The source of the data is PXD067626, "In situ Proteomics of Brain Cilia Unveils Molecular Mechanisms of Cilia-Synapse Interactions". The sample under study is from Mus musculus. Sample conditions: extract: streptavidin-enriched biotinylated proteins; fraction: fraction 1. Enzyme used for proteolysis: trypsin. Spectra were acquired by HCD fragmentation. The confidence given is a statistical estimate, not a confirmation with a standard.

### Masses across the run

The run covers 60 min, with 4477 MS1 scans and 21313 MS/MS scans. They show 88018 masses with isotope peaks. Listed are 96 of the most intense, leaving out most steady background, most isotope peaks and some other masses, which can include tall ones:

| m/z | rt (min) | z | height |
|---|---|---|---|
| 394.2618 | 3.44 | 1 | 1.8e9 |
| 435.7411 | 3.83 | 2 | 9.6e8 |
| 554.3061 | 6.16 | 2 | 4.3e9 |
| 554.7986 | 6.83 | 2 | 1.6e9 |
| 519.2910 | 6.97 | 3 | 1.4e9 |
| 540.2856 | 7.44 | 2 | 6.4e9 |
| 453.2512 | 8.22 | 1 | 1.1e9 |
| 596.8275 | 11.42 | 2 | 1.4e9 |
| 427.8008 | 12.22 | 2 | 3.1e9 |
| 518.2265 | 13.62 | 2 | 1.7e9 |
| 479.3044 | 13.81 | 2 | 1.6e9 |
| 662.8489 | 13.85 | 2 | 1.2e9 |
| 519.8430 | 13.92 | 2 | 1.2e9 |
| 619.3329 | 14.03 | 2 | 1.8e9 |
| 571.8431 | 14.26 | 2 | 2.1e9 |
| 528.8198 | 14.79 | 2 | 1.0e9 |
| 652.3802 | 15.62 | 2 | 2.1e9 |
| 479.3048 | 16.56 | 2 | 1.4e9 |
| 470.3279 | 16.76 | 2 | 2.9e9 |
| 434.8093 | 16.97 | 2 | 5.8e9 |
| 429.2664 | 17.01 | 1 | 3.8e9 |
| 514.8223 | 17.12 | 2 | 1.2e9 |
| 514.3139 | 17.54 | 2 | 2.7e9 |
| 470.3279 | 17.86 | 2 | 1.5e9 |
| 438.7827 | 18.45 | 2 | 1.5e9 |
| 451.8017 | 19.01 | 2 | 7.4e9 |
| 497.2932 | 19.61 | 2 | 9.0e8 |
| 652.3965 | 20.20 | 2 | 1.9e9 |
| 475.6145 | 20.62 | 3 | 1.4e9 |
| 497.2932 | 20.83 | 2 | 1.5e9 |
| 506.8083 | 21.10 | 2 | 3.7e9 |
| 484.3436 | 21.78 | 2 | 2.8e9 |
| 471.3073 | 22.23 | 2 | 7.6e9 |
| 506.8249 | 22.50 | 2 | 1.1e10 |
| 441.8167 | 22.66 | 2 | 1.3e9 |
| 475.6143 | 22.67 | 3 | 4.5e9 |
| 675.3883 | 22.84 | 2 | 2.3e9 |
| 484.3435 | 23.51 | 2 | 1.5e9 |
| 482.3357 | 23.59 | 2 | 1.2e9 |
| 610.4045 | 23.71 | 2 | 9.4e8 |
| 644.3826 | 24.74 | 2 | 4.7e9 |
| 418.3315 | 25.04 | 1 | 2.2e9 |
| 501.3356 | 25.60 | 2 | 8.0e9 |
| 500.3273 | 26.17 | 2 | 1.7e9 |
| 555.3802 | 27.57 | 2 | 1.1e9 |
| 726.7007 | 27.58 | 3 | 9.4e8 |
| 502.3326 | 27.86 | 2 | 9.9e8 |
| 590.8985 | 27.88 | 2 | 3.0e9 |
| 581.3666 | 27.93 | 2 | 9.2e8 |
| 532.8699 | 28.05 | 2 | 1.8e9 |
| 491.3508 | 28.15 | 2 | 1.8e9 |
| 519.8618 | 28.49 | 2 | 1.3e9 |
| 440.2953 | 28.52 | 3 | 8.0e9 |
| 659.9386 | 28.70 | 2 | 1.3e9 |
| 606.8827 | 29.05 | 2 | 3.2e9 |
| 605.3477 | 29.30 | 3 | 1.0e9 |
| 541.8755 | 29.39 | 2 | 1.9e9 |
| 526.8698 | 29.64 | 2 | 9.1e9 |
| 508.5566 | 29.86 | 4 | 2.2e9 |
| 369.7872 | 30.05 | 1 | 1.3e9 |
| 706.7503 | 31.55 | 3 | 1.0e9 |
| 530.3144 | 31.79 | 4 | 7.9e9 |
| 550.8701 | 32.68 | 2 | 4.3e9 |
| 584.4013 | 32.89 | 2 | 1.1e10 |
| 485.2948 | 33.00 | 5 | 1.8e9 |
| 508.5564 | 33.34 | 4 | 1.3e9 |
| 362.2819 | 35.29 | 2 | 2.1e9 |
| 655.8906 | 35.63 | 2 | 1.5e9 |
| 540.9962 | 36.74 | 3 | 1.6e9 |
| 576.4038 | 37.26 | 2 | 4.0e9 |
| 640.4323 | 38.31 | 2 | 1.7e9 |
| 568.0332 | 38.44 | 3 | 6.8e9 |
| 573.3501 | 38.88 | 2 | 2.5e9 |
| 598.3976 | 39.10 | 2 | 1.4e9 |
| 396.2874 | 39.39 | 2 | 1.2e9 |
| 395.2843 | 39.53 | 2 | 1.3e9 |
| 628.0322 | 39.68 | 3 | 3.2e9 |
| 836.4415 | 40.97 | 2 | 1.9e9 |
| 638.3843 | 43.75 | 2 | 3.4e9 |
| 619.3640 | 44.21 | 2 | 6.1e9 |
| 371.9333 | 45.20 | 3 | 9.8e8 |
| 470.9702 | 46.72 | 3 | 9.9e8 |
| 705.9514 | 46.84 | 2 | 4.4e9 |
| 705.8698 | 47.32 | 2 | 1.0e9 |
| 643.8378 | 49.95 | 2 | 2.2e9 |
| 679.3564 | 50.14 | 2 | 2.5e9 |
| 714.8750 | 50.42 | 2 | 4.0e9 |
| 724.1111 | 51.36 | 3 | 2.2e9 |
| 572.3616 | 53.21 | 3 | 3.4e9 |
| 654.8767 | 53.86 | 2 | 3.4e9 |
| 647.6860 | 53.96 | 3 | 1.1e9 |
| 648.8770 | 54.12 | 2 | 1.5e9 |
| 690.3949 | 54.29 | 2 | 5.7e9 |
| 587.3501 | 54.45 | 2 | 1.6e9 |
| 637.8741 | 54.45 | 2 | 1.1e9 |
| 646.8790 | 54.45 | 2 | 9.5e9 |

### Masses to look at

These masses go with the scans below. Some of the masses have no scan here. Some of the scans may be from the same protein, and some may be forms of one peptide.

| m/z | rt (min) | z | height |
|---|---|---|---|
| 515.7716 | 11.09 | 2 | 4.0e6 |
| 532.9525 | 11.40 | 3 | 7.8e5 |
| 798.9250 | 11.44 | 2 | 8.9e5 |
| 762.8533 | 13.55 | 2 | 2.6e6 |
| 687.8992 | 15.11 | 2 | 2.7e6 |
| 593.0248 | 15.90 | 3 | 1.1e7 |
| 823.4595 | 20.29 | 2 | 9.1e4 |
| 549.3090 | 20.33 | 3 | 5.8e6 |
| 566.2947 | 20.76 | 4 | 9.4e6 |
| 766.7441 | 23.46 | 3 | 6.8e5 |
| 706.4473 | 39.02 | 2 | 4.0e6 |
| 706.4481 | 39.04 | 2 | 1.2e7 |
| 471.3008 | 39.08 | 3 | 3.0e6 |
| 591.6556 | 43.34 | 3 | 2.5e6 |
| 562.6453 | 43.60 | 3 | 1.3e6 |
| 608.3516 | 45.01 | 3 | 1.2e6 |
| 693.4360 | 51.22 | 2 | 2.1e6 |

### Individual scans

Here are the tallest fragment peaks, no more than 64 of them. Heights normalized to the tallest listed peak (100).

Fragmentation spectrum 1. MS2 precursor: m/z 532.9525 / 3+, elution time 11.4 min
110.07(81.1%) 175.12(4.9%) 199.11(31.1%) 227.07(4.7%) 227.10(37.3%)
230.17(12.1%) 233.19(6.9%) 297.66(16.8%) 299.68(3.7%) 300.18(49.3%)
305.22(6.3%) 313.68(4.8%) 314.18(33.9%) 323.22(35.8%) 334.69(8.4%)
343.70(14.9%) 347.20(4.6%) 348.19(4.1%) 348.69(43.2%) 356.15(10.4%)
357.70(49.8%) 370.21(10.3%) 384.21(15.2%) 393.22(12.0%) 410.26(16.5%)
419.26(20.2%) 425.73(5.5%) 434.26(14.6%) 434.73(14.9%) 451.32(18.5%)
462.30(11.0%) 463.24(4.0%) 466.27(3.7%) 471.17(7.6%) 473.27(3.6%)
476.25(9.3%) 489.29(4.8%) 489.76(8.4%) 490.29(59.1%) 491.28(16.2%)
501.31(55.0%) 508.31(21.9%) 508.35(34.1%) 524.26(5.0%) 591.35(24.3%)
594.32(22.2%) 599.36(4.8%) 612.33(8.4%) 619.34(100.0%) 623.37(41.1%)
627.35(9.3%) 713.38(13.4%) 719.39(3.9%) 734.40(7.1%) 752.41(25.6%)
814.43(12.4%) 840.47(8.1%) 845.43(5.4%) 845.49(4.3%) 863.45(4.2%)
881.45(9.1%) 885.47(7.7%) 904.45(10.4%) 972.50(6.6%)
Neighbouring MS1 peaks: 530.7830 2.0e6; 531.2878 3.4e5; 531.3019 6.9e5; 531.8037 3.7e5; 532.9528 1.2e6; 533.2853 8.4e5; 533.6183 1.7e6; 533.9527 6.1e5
Top candidate: [TMTpro]-EGQPEEDGK[TMTpro] - 99%
Source protein: High mobility group nucleosome-binding domain-containing protein 5 (Hmgn5, Q9JL35)
Peak assignments: 619.34 [b3]; 623.37 [y3]; 508.35 [y2]; 752.41 [y4]; 591.35 [a3]; 451.32 [y1]; 491.28 [b2]; 434.26 [b1]; 356.15 [int. PEE]; 881.45 [y5]; 489.76 [y6(2+)]; 471.17 [int. PEED]; 734.40 [y4-H2O]; 305.22 [whole tag]; 845.43 [b5]; 863.45 [y5-H2O]; 473.27 [b2-H2O]

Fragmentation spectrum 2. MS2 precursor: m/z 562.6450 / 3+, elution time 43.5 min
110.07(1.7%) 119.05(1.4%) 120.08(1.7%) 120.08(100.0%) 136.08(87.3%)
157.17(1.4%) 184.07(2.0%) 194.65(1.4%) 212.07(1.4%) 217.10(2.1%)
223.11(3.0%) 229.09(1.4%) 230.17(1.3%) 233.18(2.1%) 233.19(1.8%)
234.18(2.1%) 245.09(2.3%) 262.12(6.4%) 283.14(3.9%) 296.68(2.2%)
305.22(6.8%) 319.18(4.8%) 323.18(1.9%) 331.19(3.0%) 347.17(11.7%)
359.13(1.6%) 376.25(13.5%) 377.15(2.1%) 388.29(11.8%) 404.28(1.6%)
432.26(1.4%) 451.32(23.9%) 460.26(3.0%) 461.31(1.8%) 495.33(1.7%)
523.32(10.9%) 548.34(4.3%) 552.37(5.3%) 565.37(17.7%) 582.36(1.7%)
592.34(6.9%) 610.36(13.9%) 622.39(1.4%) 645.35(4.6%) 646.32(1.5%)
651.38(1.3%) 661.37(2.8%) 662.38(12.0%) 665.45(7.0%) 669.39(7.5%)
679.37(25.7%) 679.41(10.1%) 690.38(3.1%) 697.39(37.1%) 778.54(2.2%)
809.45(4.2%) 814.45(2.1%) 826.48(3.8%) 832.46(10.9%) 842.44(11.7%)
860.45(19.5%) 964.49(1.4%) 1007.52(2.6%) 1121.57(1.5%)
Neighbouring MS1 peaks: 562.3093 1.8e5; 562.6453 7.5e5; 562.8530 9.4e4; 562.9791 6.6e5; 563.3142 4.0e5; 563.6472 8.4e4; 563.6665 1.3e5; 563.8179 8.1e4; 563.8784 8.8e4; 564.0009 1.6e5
Top candidate: [TMTpro]-AFSSYFNNK[TMTpro] - 99%
Source protein: Disabled homolog 2 (Dab2, P98078)
Peak assignments: 120.08 [immonium F]; 136.08 [immonium Y]; 697.39 [b4]; 679.37 [b4-H2O]; 451.32 [y1]; 860.45 [b5]; 565.37 [y2]; 610.36 [b3]; 376.25 [b1]; 662.38 [y3-NH3]; 842.44 [b5-H2O]; 523.32 [b2]; 832.46 [a5]; 679.41 [y3]; 669.39 [a4]; 592.34 [b3-H2O]; 305.22 [whole tag]; 262.12 [int. FN]; 548.34 [y2-NH3]; 809.45 [y4-NH3]; 826.48 [y4]; 1007.52 [b6]; 495.33 [a2]; 582.36 [a3]; 1121.57 [b7]; 229.09 [int. NN]

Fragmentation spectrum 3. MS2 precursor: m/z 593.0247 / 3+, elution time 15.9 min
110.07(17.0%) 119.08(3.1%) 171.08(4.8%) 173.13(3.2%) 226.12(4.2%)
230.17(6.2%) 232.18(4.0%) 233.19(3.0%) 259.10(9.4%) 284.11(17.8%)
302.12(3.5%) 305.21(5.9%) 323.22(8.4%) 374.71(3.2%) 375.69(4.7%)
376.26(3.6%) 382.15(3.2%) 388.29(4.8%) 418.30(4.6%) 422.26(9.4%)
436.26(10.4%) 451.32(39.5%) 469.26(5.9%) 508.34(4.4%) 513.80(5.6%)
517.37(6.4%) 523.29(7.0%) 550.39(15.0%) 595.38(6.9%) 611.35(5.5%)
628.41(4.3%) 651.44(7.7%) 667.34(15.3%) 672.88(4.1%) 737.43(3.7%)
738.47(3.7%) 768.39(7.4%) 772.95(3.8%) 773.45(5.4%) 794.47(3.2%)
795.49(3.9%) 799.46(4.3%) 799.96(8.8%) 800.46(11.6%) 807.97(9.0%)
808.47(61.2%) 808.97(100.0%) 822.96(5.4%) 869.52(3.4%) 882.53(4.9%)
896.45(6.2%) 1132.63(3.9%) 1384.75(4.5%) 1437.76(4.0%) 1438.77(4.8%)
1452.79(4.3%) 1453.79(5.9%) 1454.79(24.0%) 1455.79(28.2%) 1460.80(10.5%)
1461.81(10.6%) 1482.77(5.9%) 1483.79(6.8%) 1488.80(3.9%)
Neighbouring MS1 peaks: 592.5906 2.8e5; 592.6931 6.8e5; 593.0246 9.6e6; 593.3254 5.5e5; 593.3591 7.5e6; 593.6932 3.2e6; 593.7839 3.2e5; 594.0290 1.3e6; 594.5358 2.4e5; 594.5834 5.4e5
Top candidate: [TMTpro]-ALRPSGPAQSGK[TMTpro] - 75% / none of these - 25%
Source protein: Phosphopantothenate--cysteine ligase (Ppcs, Q8VDG5), if the peptide is right
Peak assignments: 451.32 [y1]; 323.22 [b3(2+)]; 595.38 [y3]; 305.21 [whole tag]; 508.34 [y2]; 628.41 [b3-NH3]; 1132.63 [y9]; 376.26 [b1]; 869.52 [b6-NH3]; 794.47 [y5]

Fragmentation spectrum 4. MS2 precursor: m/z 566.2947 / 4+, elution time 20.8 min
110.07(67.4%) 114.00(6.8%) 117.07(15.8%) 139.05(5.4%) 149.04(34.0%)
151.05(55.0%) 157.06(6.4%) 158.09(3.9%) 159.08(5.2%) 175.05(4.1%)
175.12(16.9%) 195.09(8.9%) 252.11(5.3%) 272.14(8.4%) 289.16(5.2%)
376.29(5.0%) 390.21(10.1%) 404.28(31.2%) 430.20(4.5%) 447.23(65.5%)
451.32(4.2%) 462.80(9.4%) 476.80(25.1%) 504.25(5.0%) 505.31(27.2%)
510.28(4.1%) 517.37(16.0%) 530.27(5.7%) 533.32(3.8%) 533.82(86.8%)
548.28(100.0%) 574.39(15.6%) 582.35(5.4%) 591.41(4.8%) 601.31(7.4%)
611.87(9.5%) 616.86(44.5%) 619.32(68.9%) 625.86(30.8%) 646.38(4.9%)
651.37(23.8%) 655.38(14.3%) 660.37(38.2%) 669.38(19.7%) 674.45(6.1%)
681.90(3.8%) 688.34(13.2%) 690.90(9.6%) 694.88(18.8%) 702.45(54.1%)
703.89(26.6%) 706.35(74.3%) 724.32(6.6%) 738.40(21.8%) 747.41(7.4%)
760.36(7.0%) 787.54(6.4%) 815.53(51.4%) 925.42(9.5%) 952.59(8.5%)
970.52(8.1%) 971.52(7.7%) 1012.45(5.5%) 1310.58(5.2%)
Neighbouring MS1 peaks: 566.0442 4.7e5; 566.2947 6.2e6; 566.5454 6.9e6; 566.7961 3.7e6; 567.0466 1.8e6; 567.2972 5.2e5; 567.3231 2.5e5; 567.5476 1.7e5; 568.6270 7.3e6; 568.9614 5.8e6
Top candidate: [TMTpro]-VLGQLHGGRSSC[Carbamidomethyl]SATGTNR - 75% / none of these - 25%
Peak assignments: 548.28 [y5]; 533.82 [b8(2+)]; 706.35 [y7]; 619.32 [y6]; 110.07 [immonium H]; 447.23 [y4]; 702.45 [b4]; 815.53 [b5]; 404.28 [b1]; 505.31 [b7(2+)]; 476.80 [b6(2+)]; 175.12 [y1]; 517.37 [b2]; 574.39 [b3]; 655.38 [b10(2+)]; 688.34 [y7-H2O]; 390.21 [y3]; 611.87 [b9(2+)]; 195.09 [int. HG]; 952.59 [b6]; 272.14 [y2-NH3]; 601.31 [y6-H2O]; 724.32 [y14(2+)]; 787.54 [a5]; 674.45 [a4]; 530.27 [y5-H2O]; 252.11 [int. HGG]; 1310.58 [y13]; 289.16 [y2]; 159.08 [int. SA]; 376.29 [a1]; 646.38 [b10-H2O(2+)]; 430.20 [y4-NH3]; 158.09 [y1-NH3]

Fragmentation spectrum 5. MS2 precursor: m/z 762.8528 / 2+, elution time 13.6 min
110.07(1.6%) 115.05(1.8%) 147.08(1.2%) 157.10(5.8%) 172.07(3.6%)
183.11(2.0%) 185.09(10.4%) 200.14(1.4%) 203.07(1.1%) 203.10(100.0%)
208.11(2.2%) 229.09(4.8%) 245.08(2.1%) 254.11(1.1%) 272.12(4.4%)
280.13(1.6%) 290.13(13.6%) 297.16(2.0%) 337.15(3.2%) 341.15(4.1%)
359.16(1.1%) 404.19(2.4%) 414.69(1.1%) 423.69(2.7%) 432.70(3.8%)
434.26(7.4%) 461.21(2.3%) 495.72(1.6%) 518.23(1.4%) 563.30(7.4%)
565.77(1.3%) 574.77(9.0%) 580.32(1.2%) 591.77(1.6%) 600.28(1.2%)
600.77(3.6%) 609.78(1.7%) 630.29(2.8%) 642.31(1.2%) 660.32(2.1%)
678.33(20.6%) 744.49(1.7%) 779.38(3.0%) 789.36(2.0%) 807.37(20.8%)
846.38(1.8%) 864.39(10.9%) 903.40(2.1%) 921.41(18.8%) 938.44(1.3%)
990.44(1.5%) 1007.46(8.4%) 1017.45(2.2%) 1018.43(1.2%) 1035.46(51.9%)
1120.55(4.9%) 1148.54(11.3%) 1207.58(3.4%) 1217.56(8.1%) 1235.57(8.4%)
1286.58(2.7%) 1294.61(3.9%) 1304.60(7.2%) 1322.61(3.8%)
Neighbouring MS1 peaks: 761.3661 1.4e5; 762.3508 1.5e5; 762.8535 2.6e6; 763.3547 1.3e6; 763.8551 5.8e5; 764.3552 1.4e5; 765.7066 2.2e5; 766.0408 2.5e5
Top candidate: [TMTpro]-EEDEGGNLSSPS - 99%
Source protein: Tubby-related protein 3 (Tulp3, O88413)
Peak assignments: 203.10 [y2]; 1035.46 [b7]; 807.37 [b4]; 678.33 [b3]; 921.41 [b6]; 290.13 [y3]; 1148.54 [b8]; 864.39 [b5]; 185.09 [y2-H2O]; 1007.46 [a7]; 1235.57 [b9]; 1217.56 [b9-H2O]; 434.26 [b1]; 563.30 [b2]; 1304.60 [b10-H2O]; 1120.55 [a8]; 229.09 [int. GGN]; 272.12 [y3-H2O]; 1294.61 [a10]; 1322.61 [b10]; 172.07 [int. GN]; 1207.58 [a9]; 779.38 [a4]; 1017.45 [b7-H2O]; 245.08 [int. ED]; 903.40 [b6-H2O]; 660.32 [b3-H2O]; 789.36 [b4-H2O]; 115.05 [int. GG]; 846.38 [b5-H2O]; 1018.43 [b7-NH3]; 359.16 [y4-H2O]

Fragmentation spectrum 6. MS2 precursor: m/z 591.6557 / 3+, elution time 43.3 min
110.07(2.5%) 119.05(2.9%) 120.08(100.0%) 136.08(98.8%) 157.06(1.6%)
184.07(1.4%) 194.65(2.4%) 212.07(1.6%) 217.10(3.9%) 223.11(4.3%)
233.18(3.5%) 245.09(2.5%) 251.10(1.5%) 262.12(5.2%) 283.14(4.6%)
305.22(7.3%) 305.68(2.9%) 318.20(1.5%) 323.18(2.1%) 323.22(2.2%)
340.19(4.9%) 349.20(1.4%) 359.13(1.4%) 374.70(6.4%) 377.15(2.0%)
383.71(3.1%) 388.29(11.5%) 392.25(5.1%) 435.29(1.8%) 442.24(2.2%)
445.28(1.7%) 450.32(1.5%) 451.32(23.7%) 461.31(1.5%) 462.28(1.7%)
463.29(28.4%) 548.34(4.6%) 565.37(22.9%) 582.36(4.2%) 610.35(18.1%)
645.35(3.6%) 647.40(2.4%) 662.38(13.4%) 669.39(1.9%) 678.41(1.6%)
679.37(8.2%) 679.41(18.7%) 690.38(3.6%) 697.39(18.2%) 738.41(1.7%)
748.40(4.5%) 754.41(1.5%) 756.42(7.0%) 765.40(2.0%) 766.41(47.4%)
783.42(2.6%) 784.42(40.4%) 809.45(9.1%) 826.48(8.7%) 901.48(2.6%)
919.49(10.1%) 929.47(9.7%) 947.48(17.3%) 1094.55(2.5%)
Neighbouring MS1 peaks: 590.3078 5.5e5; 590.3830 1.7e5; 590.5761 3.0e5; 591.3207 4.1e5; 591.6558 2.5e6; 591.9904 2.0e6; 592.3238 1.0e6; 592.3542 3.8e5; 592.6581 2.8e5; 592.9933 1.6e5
Compared with scan 2, the neutral mass is about 87.03 Da heavier. Recurring here: that scan's y1, y2, y3 and y4. Moved by the same mass: scan 2's b1 to 463.29 (b2 here), b2 to 610.35 (b3 here), b3 to 697.39 (b4 here), b4 to 784.42 (b5 here), b5 to 947.48 (b6 here).
Top candidate: [TMTpro]-SAFSSYFNNK[TMTpro] - 99%
Source protein: Disabled homolog 2 (Dab2, P98078)
Peak assignments: 120.08 [immonium F]; 136.08 [immonium Y]; 766.41 [b5-H2O]; 784.42 [b5]; 463.29 [b2]; 451.32 [y1]; 565.37 [y2]; 679.41 [y3]; 697.39 [b4]; 610.35 [b3]; 947.48 [b6]; 662.38 [y3-NH3]; 919.49 [a6]; 929.47 [b6-H2O]; 809.45 [y4-NH3]; 826.48 [y4]; 679.37 [b4-H2O]; 305.22 [whole tag]; 756.42 [a5]; 262.12 [int. FN]; 392.25 [b1]; 548.34 [y2-NH3]; 223.11 [int. SY-CO]; 582.36 [a3]; 1094.55 [b7]; 669.39 [a4]; 435.29 [a2]; 445.28 [b2-H2O]; 251.10 [int. SY]

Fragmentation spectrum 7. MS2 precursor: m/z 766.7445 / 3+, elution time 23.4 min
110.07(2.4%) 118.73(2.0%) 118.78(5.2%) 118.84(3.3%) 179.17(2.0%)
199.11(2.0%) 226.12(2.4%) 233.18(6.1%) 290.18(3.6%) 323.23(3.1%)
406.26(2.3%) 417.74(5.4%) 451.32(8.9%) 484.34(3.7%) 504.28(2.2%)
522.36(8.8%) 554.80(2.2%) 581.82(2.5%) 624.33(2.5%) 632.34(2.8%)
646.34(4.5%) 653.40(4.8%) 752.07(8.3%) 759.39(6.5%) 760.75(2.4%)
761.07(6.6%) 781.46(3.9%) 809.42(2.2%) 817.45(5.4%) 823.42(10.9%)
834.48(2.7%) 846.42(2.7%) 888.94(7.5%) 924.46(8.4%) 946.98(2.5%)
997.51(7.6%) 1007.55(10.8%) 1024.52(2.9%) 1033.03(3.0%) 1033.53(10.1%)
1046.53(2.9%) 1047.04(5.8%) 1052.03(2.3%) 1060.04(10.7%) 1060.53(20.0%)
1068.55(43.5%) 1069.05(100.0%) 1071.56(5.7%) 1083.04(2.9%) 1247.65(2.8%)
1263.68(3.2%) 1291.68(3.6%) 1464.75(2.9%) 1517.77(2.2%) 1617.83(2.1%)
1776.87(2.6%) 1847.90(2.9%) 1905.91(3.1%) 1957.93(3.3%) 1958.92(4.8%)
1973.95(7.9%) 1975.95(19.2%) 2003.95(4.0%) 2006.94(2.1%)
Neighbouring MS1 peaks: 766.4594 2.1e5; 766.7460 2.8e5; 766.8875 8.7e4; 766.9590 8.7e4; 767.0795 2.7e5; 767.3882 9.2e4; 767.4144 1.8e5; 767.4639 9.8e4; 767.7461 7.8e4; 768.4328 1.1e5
Top candidate: [TMTpro]-TNGTRPQMTPEQMAK[TMTpro] - 99%
Source protein: Unconventional myosin-VI (Myo6, V9GX76)
Peak assignments: 823.42 [b12(2+)]; 1007.55 [y6]; 451.32 [y1]; 522.36 [y2]; 924.46 [b14(2+)]; 888.94 [b13(2+)]; 761.07 [p-NH3(3+)]; 759.39 [b11(2+)]; 817.45 [b5-NH3]; 417.74 [b5(2+)]; 653.40 [y3]; 646.34 [b9(2+)]; 781.46 [y4]; 1291.68 [b9]; 1263.68 [a9]; 1847.90 [b14]; 1464.75 [y10]; 834.48 [b5]; 1776.87 [b13]; 946.98 [y14(2+)]; 760.75 [p-H2O(3+)]; 406.26 [b1]; 554.80 [y7(2+)]; 1517.77 [b11]; 504.28 [y6(2+)]

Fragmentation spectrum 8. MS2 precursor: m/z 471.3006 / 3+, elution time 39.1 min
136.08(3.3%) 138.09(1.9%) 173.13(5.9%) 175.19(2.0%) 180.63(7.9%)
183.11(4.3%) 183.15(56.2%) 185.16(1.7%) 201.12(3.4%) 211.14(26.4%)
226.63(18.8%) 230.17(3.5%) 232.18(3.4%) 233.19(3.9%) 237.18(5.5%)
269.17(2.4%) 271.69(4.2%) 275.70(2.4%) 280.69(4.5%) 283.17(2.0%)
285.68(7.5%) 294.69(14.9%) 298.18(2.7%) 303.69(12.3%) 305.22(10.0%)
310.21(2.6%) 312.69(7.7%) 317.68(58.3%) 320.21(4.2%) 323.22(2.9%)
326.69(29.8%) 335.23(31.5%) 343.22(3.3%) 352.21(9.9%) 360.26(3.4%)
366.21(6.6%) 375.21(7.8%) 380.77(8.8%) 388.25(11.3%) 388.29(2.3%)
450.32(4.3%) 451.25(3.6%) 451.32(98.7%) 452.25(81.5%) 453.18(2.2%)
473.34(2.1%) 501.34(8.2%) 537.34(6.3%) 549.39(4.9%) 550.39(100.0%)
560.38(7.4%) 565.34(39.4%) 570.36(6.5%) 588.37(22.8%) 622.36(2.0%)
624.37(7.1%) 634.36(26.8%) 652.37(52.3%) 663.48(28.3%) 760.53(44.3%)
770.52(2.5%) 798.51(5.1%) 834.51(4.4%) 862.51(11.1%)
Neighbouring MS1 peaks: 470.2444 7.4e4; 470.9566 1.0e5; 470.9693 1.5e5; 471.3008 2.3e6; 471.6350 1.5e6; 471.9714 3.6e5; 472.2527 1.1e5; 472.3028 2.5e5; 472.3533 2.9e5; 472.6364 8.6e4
Top candidate: [TMTpro]-M[Oxidation]LSPLVK[TMTpro] - 99%
Source protein: Phosphopantothenate--cysteine ligase (Ppcs, Q8VDG5)
Peak assignments: 550.39 [y2]; 451.32 [y1]; 452.25 [b1]; 183.15 [int. PL-CO]; 652.37 [b3]; 760.53 [y4]; 565.34 [b2]; 663.48 [y3]; 634.36 [b3-H2O]; 211.14 [int. PL]; 588.37 [b3-CH4SO]; 862.51 [b5]; 305.22 [whole tag]; 380.77 [y4(2+)]; 501.34 [b2-CH4SO]; 624.37 [a3]; 537.34 [a2]; 173.13 [int. LS-CO]; 798.51 [b5-CH4SO]; 834.51 [a5]; 183.11 [int. LS-H2O]; 201.12 [int. LS]; 298.18 [int. LSP]; 310.21 [int. PLV]; 275.70 [y2(2+)]

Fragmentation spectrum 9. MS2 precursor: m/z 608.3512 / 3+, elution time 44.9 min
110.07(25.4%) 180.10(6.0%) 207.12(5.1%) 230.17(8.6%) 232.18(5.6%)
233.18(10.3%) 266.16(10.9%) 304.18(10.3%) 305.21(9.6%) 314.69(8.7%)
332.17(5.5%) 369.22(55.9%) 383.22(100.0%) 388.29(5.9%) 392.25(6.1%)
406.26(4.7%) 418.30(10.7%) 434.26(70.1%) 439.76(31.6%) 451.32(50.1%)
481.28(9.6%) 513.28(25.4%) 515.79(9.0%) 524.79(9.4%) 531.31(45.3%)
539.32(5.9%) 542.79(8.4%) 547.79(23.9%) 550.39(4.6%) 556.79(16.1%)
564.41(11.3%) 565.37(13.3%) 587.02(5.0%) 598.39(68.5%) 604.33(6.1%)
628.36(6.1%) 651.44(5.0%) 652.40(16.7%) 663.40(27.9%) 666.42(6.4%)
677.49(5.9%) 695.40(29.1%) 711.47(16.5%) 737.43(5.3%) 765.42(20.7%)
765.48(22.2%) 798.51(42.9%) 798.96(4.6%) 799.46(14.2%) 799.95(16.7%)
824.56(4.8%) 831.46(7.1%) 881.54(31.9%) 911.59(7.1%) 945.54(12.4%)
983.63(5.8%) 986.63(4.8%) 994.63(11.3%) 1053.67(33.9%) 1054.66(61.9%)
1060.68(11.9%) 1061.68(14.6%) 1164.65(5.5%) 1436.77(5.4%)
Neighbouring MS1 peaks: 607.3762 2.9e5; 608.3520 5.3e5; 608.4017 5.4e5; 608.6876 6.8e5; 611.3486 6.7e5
Top candidate: [TMTpro]-EPPHLM[Oxidation]SIFK[TMTpro] - 99%
Source protein: Villin-1 (Vil1, Q62468)
Peak assignments: 383.22 [b4(2+)]; 434.26 [b1]; 598.39 [y2]; 451.32 [y1]; 531.31 [b2]; 798.51 [y4]; 881.54 [y5-CH4SO]; 439.76 [b5(2+)]; 695.40 [y9(2+)]; 663.40 [y9-CH4SO(2+)]; 110.07 [immonium H]; 513.28 [b6(2+)]; 547.79 [b7-H2O(2+)]; 765.42 [b4]; 711.47 [y3]; 556.79 [b7(2+)]; 945.54 [y5]; 994.63 [y6-CH4SO]; 305.21 [whole tag]; 628.36 [b3]; 604.33 [b8-H2O(2+)]; 332.17 [int. PPH]; 737.43 [a4]; 587.02 [p-CH4SO(3+)]; 406.26 [a1]

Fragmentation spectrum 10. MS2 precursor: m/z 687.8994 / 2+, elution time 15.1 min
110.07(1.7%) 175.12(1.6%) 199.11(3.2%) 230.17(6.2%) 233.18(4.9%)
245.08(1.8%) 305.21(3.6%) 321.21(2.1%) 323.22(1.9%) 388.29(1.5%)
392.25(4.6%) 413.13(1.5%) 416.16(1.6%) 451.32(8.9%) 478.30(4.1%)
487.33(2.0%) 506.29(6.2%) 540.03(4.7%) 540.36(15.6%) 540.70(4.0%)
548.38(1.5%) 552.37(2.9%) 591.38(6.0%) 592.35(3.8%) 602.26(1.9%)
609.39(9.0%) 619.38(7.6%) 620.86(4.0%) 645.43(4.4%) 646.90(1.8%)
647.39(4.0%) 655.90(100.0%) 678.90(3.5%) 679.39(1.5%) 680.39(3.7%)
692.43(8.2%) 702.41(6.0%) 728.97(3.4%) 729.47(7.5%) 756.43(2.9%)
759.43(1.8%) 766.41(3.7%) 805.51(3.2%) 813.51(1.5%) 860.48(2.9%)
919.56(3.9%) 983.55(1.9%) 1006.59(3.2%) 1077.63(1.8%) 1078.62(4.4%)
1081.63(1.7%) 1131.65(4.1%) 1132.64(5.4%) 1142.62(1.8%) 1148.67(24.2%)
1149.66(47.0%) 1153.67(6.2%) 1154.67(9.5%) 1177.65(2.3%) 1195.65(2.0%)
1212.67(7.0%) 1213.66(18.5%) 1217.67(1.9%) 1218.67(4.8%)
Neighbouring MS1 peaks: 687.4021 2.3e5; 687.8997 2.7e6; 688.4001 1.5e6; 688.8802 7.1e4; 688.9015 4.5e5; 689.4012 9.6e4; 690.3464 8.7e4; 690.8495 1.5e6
Top candidate: [TMTpro]-SNLM[Oxidation]GTK[TMTpro] - 99%
Source protein: Tubby-related protein 3 (Tulp3, O88413) (or a close relative)
Peak assignments: 655.90 [p-CH4SO(2+)]; 609.39 [y3]; 451.32 [y1]; 692.43 [y4-CH4SO]; 619.38 [b3]; 506.29 [b2]; 591.38 [a3]; 702.41 [b4-CH4SO]; 392.25 [b1]; 478.30 [a2]; 919.56 [y6-CH4SO]; 766.41 [b4]; 305.21 [whole tag]; 678.90 [p-H2O(2+)]; 805.51 [y5-CH4SO]; 552.37 [y2]; 860.48 [b6-CH4SO]; 756.43 [y4]; 983.55 [y6]; 759.43 [b5-CH4SO]; 679.39 [p-NH3(2+)]

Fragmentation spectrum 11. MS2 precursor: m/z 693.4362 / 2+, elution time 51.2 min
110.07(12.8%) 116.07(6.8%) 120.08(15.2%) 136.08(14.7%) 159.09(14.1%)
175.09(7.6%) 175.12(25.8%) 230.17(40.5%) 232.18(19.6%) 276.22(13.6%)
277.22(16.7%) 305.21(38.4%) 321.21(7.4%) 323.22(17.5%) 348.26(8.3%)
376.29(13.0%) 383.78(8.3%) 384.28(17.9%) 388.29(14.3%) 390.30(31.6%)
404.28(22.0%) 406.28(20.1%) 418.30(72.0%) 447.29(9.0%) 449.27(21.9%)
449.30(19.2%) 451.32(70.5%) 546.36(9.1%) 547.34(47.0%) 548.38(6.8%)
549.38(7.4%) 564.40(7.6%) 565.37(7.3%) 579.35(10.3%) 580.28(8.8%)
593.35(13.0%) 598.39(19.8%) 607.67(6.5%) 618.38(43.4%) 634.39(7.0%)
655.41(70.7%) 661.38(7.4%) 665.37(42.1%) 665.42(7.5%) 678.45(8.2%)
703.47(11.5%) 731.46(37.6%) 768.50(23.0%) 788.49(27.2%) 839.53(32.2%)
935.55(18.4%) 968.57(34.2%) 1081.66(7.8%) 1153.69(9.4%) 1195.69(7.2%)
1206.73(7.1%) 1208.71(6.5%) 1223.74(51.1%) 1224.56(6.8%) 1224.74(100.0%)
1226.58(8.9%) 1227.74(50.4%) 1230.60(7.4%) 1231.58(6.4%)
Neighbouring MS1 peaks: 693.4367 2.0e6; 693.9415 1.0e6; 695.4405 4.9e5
Top candidate: [TMTpro]-IEALGFK[TMTpro] - 99%
Source protein: 2-Hydroxyacid oxidase 2 (Hao2, Q9NYQ2)
Peak assignments: 418.30 [b1]; 655.41 [y3]; 451.32 [y1]; 547.34 [b2]; 618.38 [b3]; 305.21 [whole tag]; 731.46 [b4]; 968.57 [y6]; 839.53 [y5]; 390.30 [a1]; 788.49 [b5]; 768.50 [y4]; 598.39 [y2]; 935.55 [b6]; 120.08 [immonium F]; 703.47 [a4]

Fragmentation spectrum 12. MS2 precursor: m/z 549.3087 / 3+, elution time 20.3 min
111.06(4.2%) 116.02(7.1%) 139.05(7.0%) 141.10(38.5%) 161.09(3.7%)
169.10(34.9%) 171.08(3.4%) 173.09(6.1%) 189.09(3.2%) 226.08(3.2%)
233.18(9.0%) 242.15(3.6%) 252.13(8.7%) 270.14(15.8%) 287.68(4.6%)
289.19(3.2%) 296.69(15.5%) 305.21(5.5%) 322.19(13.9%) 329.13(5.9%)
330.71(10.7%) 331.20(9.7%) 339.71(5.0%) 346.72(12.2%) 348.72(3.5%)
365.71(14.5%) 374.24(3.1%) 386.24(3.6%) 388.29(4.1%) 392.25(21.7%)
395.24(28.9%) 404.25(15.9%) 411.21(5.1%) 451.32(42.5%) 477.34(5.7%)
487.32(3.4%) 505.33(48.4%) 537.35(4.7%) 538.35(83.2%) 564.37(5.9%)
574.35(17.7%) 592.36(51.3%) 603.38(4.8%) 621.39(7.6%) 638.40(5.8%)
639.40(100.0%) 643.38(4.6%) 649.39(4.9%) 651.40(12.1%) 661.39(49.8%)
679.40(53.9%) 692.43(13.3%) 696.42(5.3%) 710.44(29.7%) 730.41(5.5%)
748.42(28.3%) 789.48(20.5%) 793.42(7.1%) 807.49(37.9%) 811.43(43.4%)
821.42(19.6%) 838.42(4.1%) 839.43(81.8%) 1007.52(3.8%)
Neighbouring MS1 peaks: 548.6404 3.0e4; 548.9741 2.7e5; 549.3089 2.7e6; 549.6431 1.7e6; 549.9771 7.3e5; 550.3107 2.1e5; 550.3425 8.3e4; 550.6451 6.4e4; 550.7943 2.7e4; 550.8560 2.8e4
Top candidate: [TMTpro]-SLSSC[Carbamidomethyl]PATSK[TMTpro] - 99%
Source protein: Unconventional myosin-VI (Myo6, V9GX76)
Peak assignments: 639.40 [y3]; 538.35 [y2]; 839.43 [b5]; 679.40 [b4]; 592.36 [b3]; 661.39 [b4-H2O]; 505.33 [b2]; 811.43 [a5]; 451.32 [y1]; 141.10 [int. PA-CO]; 807.49 [y5]; 169.10 [int. PA]; 710.44 [y4]; 395.24 [y5-H2O(2+)]; 392.25 [b1]; 789.48 [y5-H2O]; 821.42 [b5-H2O]; 574.35 [b3-H2O]; 404.25 [y5(2+)]; 270.14 [int. PAT]; 692.43 [y4-H2O]; 346.72 [y4-H2O(2+)]; 651.40 [a4]; 252.13 [int. PAT-H2O]; 621.39 [y3-H2O]; 173.09 [int. AT]; 329.13 [int. C[Carbamidomethyl]PA]; 564.37 [a3]; 477.34 [a2]; 305.21 [whole tag]; 1007.52 [b7]; 161.09 [int. TS-CO]; 171.08 [int. TS-H2O]; 487.32 [b2-H2O]; 189.09 [int. TS]

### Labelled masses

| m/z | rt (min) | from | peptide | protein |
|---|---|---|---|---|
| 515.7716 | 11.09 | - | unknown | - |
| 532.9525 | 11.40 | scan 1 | [TMTpro]-EGQPEEDGK[TMTpro] | Hmgn5 |
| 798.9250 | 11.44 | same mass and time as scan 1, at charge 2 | [TMTpro]-EGQPEEDGK[TMTpro] | Hmgn5 |
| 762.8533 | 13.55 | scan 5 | [TMTpro]-EEDEGGNLSSPS | Tulp3 |
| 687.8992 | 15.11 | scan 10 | [TMTpro]-SNLM[Oxidation]GTK[TMTpro] | Tulp3 (or a close relative) |
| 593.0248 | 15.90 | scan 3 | [TMTpro]-ALRPSGPAQSGK[TMTpro] (uncertain) | Ppcs, if the peptide is right |
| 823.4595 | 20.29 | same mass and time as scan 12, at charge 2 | [TMTpro]-SLSSC[Carbamidomethyl]PATSK[TMTpro] | Myo6 |
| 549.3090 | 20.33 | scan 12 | [TMTpro]-SLSSC[Carbamidomethyl]PATSK[TMTpro] | Myo6 |
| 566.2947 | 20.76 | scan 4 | [TMTpro]-VLGQLHGGRSSC[Carbamidomethyl]SATGTNR (uncertain) | - |
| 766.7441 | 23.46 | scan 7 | [TMTpro]-TNGTRPQMTPEQMAK[TMTpro] | Myo6 |
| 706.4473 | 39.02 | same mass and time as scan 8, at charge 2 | [TMTpro]-M[Oxidation]LSPLVK[TMTpro] | Ppcs |
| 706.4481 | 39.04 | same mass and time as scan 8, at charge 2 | [TMTpro]-M[Oxidation]LSPLVK[TMTpro] | Ppcs |
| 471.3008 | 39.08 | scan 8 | [TMTpro]-M[Oxidation]LSPLVK[TMTpro] | Ppcs |
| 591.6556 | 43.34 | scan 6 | [TMTpro]-SAFSSYFNNK[TMTpro] | Dab2 |
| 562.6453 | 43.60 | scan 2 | [TMTpro]-AFSSYFNNK[TMTpro] | Dab2 |
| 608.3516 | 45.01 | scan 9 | [TMTpro]-EPPHLM[Oxidation]SIFK[TMTpro] | Vil1 |
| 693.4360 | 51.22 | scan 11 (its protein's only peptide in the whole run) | [TMTpro]-IEALGFK[TMTpro] | Hao2 (rests on one peptide) |

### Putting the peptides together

- Scans 2 and 6: 2 peptides of Disabled homolog 2 (Dab2, P98078). These scans cover residues 678-687 of its 766 residues.
- Scans 5 and 10: 2 peptides of Tubby-related protein 3 (Tulp3, O88413). These scans cover residues 158-169 and 289-295 of its 460 residues. 1 of the peptides could also come from a close relative.
- Scans 7 and 12: 2 peptides of Unconventional myosin-VI (Myo6, V9GX76). These scans cover residues 1036-1060 of its 1294 residues.